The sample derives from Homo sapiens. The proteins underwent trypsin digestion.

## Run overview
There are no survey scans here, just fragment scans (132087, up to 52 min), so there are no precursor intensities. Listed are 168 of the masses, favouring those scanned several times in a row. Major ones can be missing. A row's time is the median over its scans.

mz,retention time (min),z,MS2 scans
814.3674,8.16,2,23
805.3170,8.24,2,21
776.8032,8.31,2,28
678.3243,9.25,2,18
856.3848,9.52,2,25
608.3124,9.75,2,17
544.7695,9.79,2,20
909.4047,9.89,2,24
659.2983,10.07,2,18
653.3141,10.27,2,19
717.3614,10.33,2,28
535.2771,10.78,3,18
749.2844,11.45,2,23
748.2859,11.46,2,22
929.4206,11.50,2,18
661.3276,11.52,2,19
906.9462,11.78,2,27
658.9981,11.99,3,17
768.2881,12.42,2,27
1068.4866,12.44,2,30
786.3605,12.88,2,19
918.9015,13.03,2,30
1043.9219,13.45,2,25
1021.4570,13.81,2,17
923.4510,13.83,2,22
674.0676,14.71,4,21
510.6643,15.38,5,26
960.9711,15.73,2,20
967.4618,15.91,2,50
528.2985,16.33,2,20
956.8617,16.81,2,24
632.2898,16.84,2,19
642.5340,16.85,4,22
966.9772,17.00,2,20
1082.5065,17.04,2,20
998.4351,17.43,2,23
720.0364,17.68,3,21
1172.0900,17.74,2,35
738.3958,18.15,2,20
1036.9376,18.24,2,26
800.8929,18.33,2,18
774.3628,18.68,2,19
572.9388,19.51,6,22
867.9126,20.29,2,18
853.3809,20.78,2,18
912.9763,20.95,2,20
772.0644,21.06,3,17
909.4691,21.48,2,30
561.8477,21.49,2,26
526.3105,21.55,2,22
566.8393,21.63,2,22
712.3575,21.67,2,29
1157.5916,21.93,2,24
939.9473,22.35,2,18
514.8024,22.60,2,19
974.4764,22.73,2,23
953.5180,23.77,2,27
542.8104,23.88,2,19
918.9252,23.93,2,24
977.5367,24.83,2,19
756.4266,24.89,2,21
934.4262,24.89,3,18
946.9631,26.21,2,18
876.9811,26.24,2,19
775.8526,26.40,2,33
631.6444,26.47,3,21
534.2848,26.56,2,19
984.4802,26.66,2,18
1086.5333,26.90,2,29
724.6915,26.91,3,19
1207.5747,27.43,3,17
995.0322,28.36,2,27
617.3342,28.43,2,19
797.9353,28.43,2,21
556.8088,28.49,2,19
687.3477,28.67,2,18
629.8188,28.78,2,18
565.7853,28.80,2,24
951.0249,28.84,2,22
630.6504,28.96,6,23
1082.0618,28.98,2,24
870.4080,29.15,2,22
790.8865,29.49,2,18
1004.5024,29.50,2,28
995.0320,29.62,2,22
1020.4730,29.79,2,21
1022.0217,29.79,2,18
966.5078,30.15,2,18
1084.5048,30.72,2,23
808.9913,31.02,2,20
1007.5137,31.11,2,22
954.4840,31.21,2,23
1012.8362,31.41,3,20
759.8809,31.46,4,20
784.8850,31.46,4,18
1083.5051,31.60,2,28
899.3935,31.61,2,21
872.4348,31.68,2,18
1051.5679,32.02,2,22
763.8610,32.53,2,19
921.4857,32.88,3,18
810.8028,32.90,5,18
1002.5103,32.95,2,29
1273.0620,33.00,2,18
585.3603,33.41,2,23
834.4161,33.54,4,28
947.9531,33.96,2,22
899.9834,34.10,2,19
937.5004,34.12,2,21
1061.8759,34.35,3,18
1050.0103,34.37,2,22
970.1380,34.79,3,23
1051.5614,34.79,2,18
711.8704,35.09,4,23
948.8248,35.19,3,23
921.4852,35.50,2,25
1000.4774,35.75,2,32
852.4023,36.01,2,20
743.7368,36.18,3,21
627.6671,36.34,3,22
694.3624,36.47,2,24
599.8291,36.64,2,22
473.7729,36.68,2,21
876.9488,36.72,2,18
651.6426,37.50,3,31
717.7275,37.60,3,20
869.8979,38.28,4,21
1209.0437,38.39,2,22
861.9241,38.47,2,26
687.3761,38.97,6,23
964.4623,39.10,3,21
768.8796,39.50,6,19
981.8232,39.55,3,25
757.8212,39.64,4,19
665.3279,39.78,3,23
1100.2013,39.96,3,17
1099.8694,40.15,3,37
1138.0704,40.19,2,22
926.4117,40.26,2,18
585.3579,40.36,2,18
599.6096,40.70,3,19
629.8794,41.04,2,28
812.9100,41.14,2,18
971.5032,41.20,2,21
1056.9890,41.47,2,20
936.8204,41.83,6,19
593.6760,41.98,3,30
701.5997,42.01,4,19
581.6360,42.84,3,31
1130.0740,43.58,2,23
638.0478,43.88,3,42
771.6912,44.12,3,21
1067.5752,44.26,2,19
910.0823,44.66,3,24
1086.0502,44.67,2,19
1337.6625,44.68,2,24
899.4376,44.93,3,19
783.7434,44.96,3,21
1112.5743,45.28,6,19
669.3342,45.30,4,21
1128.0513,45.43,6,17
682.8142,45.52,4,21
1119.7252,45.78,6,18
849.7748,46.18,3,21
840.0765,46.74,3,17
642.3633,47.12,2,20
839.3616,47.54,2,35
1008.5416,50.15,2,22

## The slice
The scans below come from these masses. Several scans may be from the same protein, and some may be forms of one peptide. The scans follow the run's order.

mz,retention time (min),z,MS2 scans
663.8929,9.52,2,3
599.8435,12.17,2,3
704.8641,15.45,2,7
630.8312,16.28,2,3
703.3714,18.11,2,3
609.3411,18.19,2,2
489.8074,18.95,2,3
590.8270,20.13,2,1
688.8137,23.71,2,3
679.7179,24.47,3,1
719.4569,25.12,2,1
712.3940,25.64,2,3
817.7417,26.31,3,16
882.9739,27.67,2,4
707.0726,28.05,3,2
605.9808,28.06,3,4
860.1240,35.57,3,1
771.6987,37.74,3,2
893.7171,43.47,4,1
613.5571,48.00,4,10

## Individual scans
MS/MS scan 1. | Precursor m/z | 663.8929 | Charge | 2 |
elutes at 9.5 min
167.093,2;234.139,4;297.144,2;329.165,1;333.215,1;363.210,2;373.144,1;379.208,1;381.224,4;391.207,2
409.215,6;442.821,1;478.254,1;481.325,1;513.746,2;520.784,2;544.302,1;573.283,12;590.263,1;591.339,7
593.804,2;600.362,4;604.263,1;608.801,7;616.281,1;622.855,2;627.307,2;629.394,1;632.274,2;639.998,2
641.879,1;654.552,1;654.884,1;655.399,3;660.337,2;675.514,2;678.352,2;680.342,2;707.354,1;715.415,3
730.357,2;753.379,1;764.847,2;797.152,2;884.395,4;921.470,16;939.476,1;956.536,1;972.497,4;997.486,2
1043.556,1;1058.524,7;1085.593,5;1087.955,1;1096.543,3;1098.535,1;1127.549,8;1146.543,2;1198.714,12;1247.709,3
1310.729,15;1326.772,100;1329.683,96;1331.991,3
Fragment ions: 715.415 is y6 | 972.497 is y8 +QE | 1085.593 is y9 +L | 481.325 is y4-H2O | 478.254 is y8-NH3++ | 591.339 is y10-NH3++ | 654.884 is precursor-H2O++ | 1326.772 is precursor
Proposed peptide: KLLQEDTPVRK - good, 90%
Source protein: a variant or close relative of Periostin (POSTN, Q15063)

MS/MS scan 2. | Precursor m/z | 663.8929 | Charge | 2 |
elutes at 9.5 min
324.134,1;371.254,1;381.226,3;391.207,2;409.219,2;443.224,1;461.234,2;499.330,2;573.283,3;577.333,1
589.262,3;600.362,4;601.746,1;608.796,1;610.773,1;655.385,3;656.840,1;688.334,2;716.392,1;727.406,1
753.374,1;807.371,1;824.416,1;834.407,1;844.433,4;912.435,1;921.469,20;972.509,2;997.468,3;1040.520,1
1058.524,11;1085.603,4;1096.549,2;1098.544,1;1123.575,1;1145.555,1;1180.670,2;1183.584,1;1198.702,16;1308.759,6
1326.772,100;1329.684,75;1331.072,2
Fragment ions: 499.330 is y4 | 972.509 is y8 | 1085.603 is y9 +L | 1198.702 is y10 +L | 727.406 is b6 | 1180.670 is b10 | 655.385 is precursor-NH3++ | 1326.772 is precursor
Proposed peptide: KLLQEDTPVRK - good, 90%
Source protein: a variant or close relative of Periostin (POSTN, Q15063)

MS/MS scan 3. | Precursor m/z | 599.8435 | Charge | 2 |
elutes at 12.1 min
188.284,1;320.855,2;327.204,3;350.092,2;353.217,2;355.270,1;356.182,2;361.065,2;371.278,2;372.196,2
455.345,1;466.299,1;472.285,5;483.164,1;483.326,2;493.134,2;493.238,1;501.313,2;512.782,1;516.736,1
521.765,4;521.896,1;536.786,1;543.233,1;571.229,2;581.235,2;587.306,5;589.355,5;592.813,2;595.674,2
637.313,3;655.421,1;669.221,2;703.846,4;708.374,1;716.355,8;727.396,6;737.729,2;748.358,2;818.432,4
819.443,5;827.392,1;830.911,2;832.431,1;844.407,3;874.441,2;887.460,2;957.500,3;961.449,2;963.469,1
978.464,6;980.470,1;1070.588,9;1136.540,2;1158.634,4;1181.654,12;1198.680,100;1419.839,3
Against scan 1, this peptide measures about 128.10 Da lighter. Moved by the same mass: that scan's y6 to 587.306 (y5 here), y8 to 844.407 (y7 here), y9 to 957.500 (y8 here).
Fragment ions: 472.285 is y4 | 587.306 is y5 +D | 716.355 is y6 +E | 844.407 is y7 +Q | 957.500 is y8 +L | 1070.588 is y9 +L | 355.270 is b3 +KLL | 483.326 is b4 +Q | 727.396 is b6 +ED | 512.782 is b9++ +TPV | 827.392 is y7-NH3 | 466.299 is b4-NH3 | 1198.680 is precursor
Proposed peptide: KLLQEDTPVR - firm, 99%
Source protein: a variant or close relative of Periostin (POSTN, Q15063)

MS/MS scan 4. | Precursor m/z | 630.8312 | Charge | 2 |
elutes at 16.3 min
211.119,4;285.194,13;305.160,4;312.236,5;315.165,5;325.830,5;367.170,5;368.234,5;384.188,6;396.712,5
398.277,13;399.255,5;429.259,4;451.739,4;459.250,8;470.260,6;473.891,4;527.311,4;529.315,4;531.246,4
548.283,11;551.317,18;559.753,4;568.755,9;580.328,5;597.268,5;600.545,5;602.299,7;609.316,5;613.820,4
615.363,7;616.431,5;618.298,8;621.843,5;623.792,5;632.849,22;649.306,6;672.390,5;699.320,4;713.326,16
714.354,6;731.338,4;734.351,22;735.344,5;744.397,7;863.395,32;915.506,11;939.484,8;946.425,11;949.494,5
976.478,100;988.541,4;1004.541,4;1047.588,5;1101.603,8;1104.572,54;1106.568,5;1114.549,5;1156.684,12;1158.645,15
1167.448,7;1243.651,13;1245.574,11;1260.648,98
Fragment ions: 548.283 is y4 | 734.351 is y6 +GE | 863.395 is y7 +E | 976.478 is y8 +I | 1104.572 is y9 +K | 285.194 is b2 +[+57.0215]-VK | 398.277 is b3 +I | 939.484 is b8 | 305.160 is y2-NH3
Proposed peptide: [+57.0215]-VKIEGEPEFR - tentative, 60%; alternatively VK[+57.0215]IEGEPEFR - speculative, 20%
Source protein: Periostin (POSTN, Q15063), if the peptide is right

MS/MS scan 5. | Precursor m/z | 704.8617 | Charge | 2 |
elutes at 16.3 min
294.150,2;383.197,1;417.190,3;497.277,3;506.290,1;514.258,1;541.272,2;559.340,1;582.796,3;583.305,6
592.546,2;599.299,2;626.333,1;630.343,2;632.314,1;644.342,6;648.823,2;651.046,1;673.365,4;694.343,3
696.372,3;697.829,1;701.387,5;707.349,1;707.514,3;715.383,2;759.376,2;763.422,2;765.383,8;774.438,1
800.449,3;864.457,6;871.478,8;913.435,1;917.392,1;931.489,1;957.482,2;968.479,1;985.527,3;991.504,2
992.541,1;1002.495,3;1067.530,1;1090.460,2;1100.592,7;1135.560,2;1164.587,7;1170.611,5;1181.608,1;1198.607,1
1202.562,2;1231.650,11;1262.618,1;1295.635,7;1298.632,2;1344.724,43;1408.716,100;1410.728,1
Fragment ions: 294.150 is y2 +M[+15.9949]K | 694.343 is y6 | 765.383 is y7 +A | 383.197 is y7++ | 864.457 is y8 +V | 992.541 is y9 +K | 1164.587 is y11 +GD | 582.796 is y11++ | 1295.635 is y12 +M | 644.342 is b6 | 715.383 is b7 +A | 1002.495 is b10 +SEA | 1262.618 is b12 +LM[+15.9949] | 630.343 is y6-CH4SO | 701.387 is y7-CH4SO | 800.449 is y8-CH4SO | 1100.592 is y11-CH4SO | 626.333 is b6-H2O | 913.435 is b9-H2O | 1408.716 is precursor
Proposed peptide: IMGDKVASEALM[+15.9949]K - firm, 99%
Source protein: Periostin (POSTN, Q15063)

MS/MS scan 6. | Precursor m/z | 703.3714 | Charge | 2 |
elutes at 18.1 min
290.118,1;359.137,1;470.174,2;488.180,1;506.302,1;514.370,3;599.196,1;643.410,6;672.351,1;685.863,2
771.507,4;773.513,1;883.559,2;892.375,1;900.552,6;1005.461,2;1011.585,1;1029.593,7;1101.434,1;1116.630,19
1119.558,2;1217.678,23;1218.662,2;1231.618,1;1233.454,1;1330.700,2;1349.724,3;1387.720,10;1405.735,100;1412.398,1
Fragment ions: 514.370 is y4 | 643.410 is y5 +E | 771.507 is y6 +K | 900.552 is y7 +E | 1029.593 is y8 +E | 1116.630 is y9 +S | 1217.678 is y10 +T | 290.118 is b3 +GMT | 892.375 is b8 | 1005.461 is b9 +I | 1231.618 is b11 +LI | 1011.585 is y8-H2O | 506.302 is y8-H2O++ | 1330.700 is y11-H2O | 359.137 is b4-H2O | 488.180 is b5-H2O | 1405.735 is precursor
Proposed peptide: GMTSEEKEILIR - firm, 99%
Source protein: Periostin (POSTN, Q15063)

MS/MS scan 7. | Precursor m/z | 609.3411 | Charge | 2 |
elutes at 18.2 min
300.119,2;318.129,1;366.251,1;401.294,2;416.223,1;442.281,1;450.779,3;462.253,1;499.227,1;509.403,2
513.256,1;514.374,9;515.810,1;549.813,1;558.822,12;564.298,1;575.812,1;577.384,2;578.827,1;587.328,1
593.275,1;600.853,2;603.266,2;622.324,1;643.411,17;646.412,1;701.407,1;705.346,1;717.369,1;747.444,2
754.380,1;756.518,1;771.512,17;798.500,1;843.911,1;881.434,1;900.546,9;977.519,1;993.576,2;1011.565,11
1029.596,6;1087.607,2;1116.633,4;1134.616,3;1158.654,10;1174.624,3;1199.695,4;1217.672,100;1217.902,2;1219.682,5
Compared with scan 6, the neutral mass is about 188.06 Da lighter. Shared peaks include scan 6's y4, y5, y6, y7, y8 and y9.
Fragment ions: 401.294 is y3 +LIR | 514.374 is y4 +I | 643.411 is y5 +E | 771.512 is y6 +K | 900.546 is y7 +E | 450.779 is y7++ | 1029.596 is y8 +E | 1116.633 is y9 +S | 558.822 is y9++ | 318.129 is b3 +TSE | 1011.565 is y8-H2O | 549.813 is y9-H2O++ | 300.119 is b3-H2O | 1217.672 is precursor
Proposed peptide: TSEEKEILIR - firm, 99%
Source protein: Periostin (POSTN, Q15063)

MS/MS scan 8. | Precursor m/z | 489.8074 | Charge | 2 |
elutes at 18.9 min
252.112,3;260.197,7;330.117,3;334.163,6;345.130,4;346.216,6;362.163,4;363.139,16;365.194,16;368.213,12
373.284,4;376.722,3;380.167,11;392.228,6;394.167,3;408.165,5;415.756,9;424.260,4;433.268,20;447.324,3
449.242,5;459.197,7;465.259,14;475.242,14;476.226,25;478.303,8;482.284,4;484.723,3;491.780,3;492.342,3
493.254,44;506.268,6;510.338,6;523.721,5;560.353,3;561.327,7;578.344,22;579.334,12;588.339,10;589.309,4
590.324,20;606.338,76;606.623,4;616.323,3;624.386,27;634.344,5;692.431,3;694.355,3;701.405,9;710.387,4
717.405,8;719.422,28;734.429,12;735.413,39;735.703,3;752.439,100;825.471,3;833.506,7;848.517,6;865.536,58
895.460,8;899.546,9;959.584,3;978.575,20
Fragment ions: 260.197 is y2 +LK | 373.284 is y3 +I | 510.338 is y4 +H | 624.386 is y5 +N | 752.439 is y6 +Q | 376.722 is y6++ | 865.536 is y7 +L | 433.268 is y7++ | 606.338 is b5 | 719.422 is b6 +I | 735.413 is y6-NH3 | 368.213 is y6-NH3++ | 589.309 is b5-NH3 | 701.405 is b6-H2O | 578.344 is a5 | 252.112 is int NH | 365.194 is int NHI | 380.167 is int QNH | 493.254 is int LQNH
Proposed peptide: ILQNHILK - firm, 99%
Source protein: Periostin (POSTN, Q15063)

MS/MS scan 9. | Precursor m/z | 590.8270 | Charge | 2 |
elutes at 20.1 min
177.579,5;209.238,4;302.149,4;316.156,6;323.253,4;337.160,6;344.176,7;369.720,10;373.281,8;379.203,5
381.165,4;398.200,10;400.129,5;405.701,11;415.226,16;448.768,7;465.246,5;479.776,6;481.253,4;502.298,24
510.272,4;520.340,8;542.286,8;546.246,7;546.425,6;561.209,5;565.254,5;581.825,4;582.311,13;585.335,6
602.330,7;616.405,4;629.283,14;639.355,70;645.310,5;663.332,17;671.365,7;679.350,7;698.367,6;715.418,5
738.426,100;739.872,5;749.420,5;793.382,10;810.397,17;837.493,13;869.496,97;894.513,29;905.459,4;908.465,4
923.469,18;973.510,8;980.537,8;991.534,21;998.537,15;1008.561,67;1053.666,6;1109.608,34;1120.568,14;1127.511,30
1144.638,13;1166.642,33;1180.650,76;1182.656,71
Fragment ions: 502.298 is y4 | 639.355 is y5 +H | 738.426 is y6 +V | 369.720 is y6++ | 837.493 is y7 +V | 894.513 is y8 +G | 1008.561 is y9 +N | 1109.608 is y10 +T | 542.286 is b6 | 679.350 is b7 +H | 991.534 is y9-NH3 | 581.825 is precursor-H2O++ | 582.311 is precursor-NH3++ | 1180.650 is precursor | 465.246 is int HVID
Proposed peptide: ATNGVVHVIDR - firm, 99%
Source protein: Periostin (POSTN, Q15063)

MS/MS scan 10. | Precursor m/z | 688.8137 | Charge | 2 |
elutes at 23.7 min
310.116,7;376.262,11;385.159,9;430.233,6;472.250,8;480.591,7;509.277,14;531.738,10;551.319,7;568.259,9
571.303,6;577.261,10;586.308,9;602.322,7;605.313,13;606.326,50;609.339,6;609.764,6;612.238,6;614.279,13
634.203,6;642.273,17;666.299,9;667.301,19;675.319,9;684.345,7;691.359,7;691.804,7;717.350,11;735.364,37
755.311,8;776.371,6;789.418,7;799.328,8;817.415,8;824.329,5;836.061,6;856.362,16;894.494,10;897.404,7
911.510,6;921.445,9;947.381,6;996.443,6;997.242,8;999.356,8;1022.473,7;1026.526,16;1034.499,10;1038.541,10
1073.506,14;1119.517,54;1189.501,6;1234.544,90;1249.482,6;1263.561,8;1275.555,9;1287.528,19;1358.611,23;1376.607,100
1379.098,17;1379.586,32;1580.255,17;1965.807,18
Fragment ions: 509.277 is y5 | 606.326 is y6 +P | 735.364 is y7 +E | 921.445 is y8 +W | 1119.517 is y10 +DT[-18.0106] | 1234.544 is y11 +D | 717.350 is y7-H2O
Proposed peptide: AADDT[-18.0106]WEPFASGK - tentative, 50%; alternatively AADD[-18.0106]TWEPFASGK - speculative, 30%; alternatively AAD[-18.0106]DTWEPFASGK - speculative, 10%
Source protein: Transthyretin (TTR, P02766)

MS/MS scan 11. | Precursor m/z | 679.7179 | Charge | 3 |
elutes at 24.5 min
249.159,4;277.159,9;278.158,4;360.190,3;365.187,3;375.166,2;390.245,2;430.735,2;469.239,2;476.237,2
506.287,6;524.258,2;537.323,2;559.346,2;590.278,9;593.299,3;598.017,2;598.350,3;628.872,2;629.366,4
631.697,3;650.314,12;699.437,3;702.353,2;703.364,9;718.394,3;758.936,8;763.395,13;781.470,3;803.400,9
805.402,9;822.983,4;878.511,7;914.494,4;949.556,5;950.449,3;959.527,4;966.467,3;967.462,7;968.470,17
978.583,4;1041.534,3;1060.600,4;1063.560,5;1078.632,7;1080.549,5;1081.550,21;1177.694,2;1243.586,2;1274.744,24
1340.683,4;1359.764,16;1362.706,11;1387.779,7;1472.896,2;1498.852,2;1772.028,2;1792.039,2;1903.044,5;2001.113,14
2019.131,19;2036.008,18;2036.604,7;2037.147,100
Fragment ions: 559.346 is y5 | 878.511 is y7 +YR | 1078.632 is y9 +TV | 1177.694 is y10 +V | 1274.744 is y11 +P | 758.936 is y13++ +EI | 822.983 is y14++ +K | 1792.039 is y15 +F | 598.017 is y15+++ | 631.697 is y16+++ +T | 650.314 is b6 | 763.395 is b7 +I | 430.735 is b8++ +P | 959.527 is b9 +V | 1060.600 is y9-H2O | 628.872 is y11-H2O++ | 629.366 is y11-NH3++ | 1498.852 is y13-H2O | 375.166 is b4-H2O | 2037.147 is precursor | 598.350 is y15+++ iso1
Proposed peptide: GSTFKEIPVTVYRPTLTK - firm, 99%
Source protein: a variant or close relative of Periostin (POSTN, Q15063)

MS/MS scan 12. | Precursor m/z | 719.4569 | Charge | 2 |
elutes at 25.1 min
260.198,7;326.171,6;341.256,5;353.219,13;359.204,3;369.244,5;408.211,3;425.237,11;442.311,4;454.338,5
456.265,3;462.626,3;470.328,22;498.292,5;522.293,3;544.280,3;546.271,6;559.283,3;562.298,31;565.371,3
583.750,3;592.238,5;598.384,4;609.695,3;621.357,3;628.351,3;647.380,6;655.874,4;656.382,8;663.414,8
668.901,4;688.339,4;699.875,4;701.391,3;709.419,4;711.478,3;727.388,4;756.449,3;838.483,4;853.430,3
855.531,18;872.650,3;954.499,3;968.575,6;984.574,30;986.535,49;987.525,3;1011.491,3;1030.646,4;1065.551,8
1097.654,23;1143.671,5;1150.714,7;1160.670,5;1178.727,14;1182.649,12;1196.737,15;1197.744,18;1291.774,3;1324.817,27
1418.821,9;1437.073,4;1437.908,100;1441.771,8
Fragment ions: 260.198 is y2 +IK | 470.328 is y4 +PI | 598.384 is y5 +Q | 711.478 is y6 +L | 855.531 is y8 +GS | 984.574 is y9 +E | 1097.654 is y10 +I | 1196.737 is y11 +V | 1324.817 is y12 +K | 341.256 is b3 +IKV | 454.338 is b4 +I | 968.575 is b9 | 1178.727 is b11 +PI | 1291.774 is b12 +I | 565.371 is b5-H2O | 709.419 is b7-H2O | 1150.714 is a11 | 1437.908 is precursor | 1197.744 is y11 iso1
Proposed peptide: IKVIEGSLQPIIK - firm, 99%
Source protein: Periostin (POSTN, Q15063)

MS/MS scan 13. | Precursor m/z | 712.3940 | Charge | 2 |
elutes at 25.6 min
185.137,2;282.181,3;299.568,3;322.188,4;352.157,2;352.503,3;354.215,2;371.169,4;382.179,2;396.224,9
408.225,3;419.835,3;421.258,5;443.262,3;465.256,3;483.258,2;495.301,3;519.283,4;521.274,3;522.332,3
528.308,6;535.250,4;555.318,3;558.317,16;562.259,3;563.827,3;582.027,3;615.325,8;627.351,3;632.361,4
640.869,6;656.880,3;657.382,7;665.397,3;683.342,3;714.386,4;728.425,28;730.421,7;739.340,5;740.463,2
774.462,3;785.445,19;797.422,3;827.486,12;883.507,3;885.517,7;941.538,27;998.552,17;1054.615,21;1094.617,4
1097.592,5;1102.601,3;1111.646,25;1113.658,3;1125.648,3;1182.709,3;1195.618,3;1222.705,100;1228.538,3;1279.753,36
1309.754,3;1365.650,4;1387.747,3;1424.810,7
Fragment ions: 322.188 is y2 +FR | 421.258 is y3 +V | 558.317 is y4 +H | 657.382 is y5 +V | 728.425 is y6 +A | 827.486 is y7 +V | 941.538 is y8 +N | 1054.615 is y9 +I | 1125.648 is y10 +A | 1222.705 is y11 +P | 1309.754 is y12 +S | 483.258 is b5 | 1102.601 is b11 | 352.157 is b4-H2O | 282.181 is int PAI | 396.224 is int PAIN
Proposed peptide: [+57.0215]-GSPAINVAVHVFR - good, 85%
Source protein: Transthyretin (TTR, P02766)

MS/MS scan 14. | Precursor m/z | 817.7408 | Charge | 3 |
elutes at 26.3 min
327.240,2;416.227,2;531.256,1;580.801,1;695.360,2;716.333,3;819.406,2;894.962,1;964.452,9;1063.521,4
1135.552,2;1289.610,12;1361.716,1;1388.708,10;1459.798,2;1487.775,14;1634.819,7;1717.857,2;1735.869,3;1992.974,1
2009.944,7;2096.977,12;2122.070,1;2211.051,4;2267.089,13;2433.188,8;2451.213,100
Fragment ions: 416.227 is y4 | 531.256 is y5 +D | 716.333 is y7 +AN | 964.452 is y9 +FT | 1063.521 is y10 +V | 2009.944 is y18 | 2096.977 is y19 +S | 2267.089 is y21 +GI | 580.801 is b11++ | 1289.610 is b12 +E | 1388.708 is b13 +V | 1487.775 is b14 +V | 1634.819 is b15 +F | 1735.869 is b16 +T | 1717.857 is b16-H2O | 894.962 is b17-H2O++ | 2451.213 is precursor
Proposed peptide: ALGISPFHEHAEVVFTANDSGPR - firm, 99%
Source protein: Transthyretin (TTR, P02766)

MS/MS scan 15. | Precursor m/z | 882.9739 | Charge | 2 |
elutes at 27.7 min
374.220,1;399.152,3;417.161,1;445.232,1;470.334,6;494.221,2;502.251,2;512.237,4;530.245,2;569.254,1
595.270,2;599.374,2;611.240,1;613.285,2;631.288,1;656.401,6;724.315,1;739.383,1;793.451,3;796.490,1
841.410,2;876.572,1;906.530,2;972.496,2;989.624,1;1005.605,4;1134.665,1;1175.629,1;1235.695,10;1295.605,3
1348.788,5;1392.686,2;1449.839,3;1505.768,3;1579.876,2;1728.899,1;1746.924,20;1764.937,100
Fragment ions: 470.334 is y4 | 599.374 is y5 +E | 656.401 is y6 +G | 793.451 is y7 +H | 906.530 is y8 +I | 1005.605 is y9 +V | 1134.665 is y10 +E | 1235.695 is y11 +T | 1348.788 is y12 +I | 1449.839 is y13 +T | 417.161 is b4 | 530.245 is b5 +I | 631.288 is b6 +T | 972.496 is b9 +EVI | 1295.605 is b12 +HGE | 1392.686 is b13 +P | 1505.768 is b14 +I | 399.152 is b4-H2O | 512.237 is b5-H2O | 613.285 is b6-H2O | 841.410 is b8-H2O | 502.251 is a5 | 1764.937 is precursor | 445.232 is int ETIT
Proposed peptide: EGETITEVIHGEPIIK - firm, 99%
Source protein: Periostin (POSTN, Q15063)

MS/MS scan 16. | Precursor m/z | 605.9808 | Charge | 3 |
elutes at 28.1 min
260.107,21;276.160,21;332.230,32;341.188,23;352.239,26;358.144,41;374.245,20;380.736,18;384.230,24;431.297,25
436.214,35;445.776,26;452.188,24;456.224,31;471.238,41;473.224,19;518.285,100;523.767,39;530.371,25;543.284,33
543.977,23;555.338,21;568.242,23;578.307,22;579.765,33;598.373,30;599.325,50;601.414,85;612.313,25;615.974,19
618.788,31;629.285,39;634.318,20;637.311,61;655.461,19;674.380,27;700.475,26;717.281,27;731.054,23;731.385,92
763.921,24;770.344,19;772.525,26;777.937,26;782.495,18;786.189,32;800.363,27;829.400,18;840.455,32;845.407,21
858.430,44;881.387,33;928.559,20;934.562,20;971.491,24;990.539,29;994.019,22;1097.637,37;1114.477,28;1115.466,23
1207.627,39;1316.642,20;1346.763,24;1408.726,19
Fragment ions: 374.245 is y3 +LNK | 634.318 is y5 +EM | 731.385 is y6 +P | 845.407 is y7 +N | 260.107 is b2 +MQ | 858.430 is b7 | 971.491 is b8 +I | 543.284 is b9++ +N | 471.238 is y8-NH3++
Proposed peptide: MQLKPMEINPEMLNK - good, 90%
Source protein: Ubiquitin carboxyl-terminal hydrolase isozyme L1 (UCHL1, P09936)

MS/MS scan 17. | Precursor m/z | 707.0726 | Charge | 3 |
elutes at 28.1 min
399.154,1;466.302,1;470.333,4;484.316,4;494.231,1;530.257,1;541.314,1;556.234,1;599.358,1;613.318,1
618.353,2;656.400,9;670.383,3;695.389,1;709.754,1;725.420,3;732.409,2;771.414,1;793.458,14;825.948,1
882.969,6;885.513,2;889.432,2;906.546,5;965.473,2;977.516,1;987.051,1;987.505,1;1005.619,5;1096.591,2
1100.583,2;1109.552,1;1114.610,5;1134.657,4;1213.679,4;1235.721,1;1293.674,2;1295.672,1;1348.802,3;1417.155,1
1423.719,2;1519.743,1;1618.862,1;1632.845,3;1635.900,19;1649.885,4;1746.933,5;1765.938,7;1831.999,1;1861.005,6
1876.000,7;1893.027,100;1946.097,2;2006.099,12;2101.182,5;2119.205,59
Relative to scan 15, the neutral mass is about 354.26 Da heavier. Recurring here: scan 15's y4, y6, y7, y8, y9, y10, y11 and y12. Moved by the same mass: scan 15's b4 to 771.414 (b7 here), b12 to 1649.885 (b15 here), b13 to 1746.933 (b16 here).
Fragment ions: 470.333 is y4 | 656.400 is y6 +GE | 793.458 is y7 +H | 906.546 is y8 +I | 1005.619 is y9 +V | 1134.657 is y10 +E | 1235.721 is y11 +T | 618.353 is y11++ | 1348.802 is y12 +I | 725.420 is y13++ +T | 1635.900 is y15 +GE | 882.969 is y16++ +E | 1893.027 is y17 +K | 2006.099 is y18 +I | 484.316 is b4 | 670.383 is b6 +GE | 771.414 is b7 +T | 1114.610 is b10 +ITE | 1213.679 is b11 +V | 732.409 is b13++ +IH | 1649.885 is b15 +GE | 1746.933 is b16 +P | 987.051 is b18++ +II | 1618.862 is y15-NH3 | 1876.000 is y17-NH3 | 466.302 is b4-H2O | 1096.591 is b10-H2O | 1632.845 is b15-NH3 | 2119.205 is precursor
Proposed peptide: LIKEGETITEVIHGEPIIK - firm, 99%
Source protein: Periostin (POSTN, Q15063)

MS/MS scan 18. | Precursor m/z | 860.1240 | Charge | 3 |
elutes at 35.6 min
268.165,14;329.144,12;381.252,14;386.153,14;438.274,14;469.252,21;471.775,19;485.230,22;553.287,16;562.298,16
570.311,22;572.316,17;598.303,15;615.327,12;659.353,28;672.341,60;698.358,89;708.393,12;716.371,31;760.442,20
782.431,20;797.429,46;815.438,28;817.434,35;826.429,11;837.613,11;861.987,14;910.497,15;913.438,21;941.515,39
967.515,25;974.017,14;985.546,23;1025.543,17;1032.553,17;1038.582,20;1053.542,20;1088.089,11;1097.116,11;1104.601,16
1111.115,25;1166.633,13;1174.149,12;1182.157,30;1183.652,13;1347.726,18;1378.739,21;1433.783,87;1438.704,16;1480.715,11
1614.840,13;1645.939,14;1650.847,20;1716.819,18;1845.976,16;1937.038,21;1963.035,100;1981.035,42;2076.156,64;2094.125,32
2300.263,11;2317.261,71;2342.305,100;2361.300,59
Fragment ions: 659.353 is y6 | 716.371 is y7 +G | 815.438 is y8 +V | 985.546 is y10 +GI | 1981.035 is y19 | 2094.125 is y20 +L | 1097.116 is y21++ +V | 2361.300 is y23 +PA | 386.153 is b4 | 598.303 is b6 +VL | 1480.715 is b14 | 1650.847 is b16 +LG | 469.252 is y4-H2O | 698.358 is y7-H2O | 797.429 is y8-H2O | 910.497 is y9-H2O | 967.515 is y10-H2O | 1963.035 is y19-H2O | 2076.156 is y20-H2O | 1038.582 is y20-H2O++ | 1088.089 is y21-H2O++ | 570.311 is a6 | 268.165 is int PAV | 381.252 is int PAVL | 562.298 is int PIDHV
Proposed peptide: GC[+57.0215]PAVLPIDHVYGTLGIVGATT[-18.0106]TQR - speculative, 15%; alternatively GC[+57.0215]PAVLPIDHVYGTLGIVGATTT[-18.0106]QR - speculative, 15%; alternatively GC[+57.0215]PAVLPIDHVYGTLGIVGAT[-18.0106]TTQR - speculative, 10%
Source protein: Periostin (POSTN, Q15063), if the peptide is right

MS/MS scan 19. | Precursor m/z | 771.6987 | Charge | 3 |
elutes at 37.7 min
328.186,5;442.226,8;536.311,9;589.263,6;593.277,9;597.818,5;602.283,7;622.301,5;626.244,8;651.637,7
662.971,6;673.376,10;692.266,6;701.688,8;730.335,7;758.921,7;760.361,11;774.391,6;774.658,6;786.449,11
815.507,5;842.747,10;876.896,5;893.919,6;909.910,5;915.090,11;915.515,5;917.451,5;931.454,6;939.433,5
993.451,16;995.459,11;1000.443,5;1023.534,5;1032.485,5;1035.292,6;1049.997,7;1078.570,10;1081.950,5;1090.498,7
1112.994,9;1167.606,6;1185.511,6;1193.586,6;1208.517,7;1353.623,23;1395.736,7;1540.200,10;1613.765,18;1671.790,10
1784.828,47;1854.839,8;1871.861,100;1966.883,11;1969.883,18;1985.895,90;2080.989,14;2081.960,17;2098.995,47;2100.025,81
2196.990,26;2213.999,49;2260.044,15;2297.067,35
Fragment ions: 536.311 is y4 | 673.376 is y5 +H | 786.449 is y6 +L | 1078.570 is y8 +YE | 1193.586 is y9 +D | 1353.623 is y10 +C[+57.0215] | 1613.765 is y12 +FI | 1784.828 is y14 +NG | 1871.861 is y15 +S | 1985.895 is y16 +N | 993.451 is y16++ | 2098.995 is y17 +L | 1049.997 is y17++ | 2213.999 is y18 +D | 328.186 is b3 +VDL | 442.226 is b4 +N | 1854.839 is y15-NH3 | 2080.989 is y17-H2O | 2081.960 is y17-NH3 | 2196.990 is y18-NH3
Proposed peptide: VDLNSNGFIC[+57.0215]DYELHELFK - firm, 99%
Source protein: Plastin-3 (PLS3, P13797)

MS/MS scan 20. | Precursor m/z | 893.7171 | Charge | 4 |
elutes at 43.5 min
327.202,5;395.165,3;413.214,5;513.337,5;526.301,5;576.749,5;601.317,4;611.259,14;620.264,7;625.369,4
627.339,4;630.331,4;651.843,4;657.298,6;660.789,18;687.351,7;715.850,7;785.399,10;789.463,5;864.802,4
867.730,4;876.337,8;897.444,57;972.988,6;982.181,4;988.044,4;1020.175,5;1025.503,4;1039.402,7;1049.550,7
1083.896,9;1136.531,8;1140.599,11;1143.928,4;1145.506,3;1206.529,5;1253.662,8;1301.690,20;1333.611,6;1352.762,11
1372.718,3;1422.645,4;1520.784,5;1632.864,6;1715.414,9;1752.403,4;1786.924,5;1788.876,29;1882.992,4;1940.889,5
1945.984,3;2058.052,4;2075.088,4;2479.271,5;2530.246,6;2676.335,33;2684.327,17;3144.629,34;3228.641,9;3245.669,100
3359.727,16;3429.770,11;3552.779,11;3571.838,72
Fragment ions: 789.463 is y6 | 1301.690 is y11 | 1372.718 is y12 +A | 1632.864 is y14 +LF | 2075.088 is y18 | 3144.629 is y28 | 3245.669 is y29 +T | 3429.770 is y31 +AI | 1715.414 is y31++ | 1143.928 is y31+++ | 327.202 is b4 | 625.369 is y5-NH3 | 2058.052 is y18-NH3 | 1520.784 is y27-NH3++ | 3228.641 is y29-NH3 | 3571.838 is precursor
Proposed peptide: AAAITSDILEALGRDGHFTLFAPTNEAFEKLPR - good, 90%
Source protein: Periostin (POSTN, Q15063)

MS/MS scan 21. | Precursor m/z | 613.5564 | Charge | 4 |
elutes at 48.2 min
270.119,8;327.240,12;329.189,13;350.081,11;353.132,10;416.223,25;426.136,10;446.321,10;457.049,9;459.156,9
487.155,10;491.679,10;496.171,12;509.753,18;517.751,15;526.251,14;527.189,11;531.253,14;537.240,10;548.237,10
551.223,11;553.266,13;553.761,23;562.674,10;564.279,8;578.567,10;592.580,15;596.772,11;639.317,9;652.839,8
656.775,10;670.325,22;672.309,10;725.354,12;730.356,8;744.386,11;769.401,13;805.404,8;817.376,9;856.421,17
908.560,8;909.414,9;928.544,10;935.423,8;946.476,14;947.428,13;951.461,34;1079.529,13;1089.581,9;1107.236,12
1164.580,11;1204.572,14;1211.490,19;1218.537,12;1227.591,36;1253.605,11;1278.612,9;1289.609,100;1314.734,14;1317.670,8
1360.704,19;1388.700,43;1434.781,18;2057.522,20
The same neutral mass as scan 14, in a different charge state, but 22 min later. Recurring here: that scan's b12, b13, y4 and y5.
Fragment ions: 329.189 is y3 +GPR | 416.223 is y4 +S | 531.253 is y5 +D | 817.376 is y8 +TAN | 553.266 is y20++++ | 1289.609 is b12 | 1388.700 is b13 +V | 744.386 is b14++ +V | 947.428 is y9-NH3
Proposed peptide: ALGISPFHEHAEVVFTANDSGPR - good, 90%
Source protein: Transthyretin (TTR, P02766)

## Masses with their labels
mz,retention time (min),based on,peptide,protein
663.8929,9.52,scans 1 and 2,KLLQEDTPVRK,a variant or close relative of POSTN
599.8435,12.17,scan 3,KLLQEDTPVR,a variant or close relative of POSTN
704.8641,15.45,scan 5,IMGDKVASEALM[+15.9949]K,POSTN
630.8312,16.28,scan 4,[+57.0215]-VKIEGEPEFR (uncertain),"POSTN, if the peptide is right"
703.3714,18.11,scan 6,GMTSEEKEILIR,POSTN
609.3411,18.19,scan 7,TSEEKEILIR,POSTN
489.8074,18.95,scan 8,ILQNHILK,POSTN
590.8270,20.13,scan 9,ATNGVVHVIDR,POSTN
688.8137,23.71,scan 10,AADDT[-18.0106]WEPFASGK (site uncertain),TTR
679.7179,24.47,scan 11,GSTFKEIPVTVYRPTLTK,a variant or close relative of POSTN
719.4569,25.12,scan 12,IKVIEGSLQPIIK,POSTN
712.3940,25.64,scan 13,[+57.0215]-GSPAINVAVHVFR,TTR
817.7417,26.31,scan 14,ALGISPFHEHAEVVFTANDSGPR,TTR
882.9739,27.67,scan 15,EGETITEVIHGEPIIK,POSTN
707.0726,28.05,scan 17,LIKEGETITEVIHGEPIIK,POSTN
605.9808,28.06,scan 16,MQLKPMEINPEMLNK,UCHL1
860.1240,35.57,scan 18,GC[+57.0215]PAVLPIDHVYGTLGIVGATT[-18.0106]TQR (only a guess),"POSTN, if the peptide is right"
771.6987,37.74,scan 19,VDLNSNGFIC[+57.0215]DYELHELFK,PLS3
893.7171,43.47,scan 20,AAAITSDILEALGRDGHFTLFAPTNEAFEKLPR,POSTN
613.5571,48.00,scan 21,ALGISPFHEHAEVVFTANDSGPR,TTR

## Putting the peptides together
- Scans 1, 2, 3, 5, 6, 7, 8, 9, 11, 12, 15, 17 and 20: 12 peptides of Periostin (POSTN, Q15063) or of its close relatives. Scans 4 and 18 may belong here too.
- Scans 10, 13, 14 and 21: 3 peptides of Transthyretin (TTR, P02766). These scans cover residues 42-54, 56-68 and 101-123 of its 147 residues.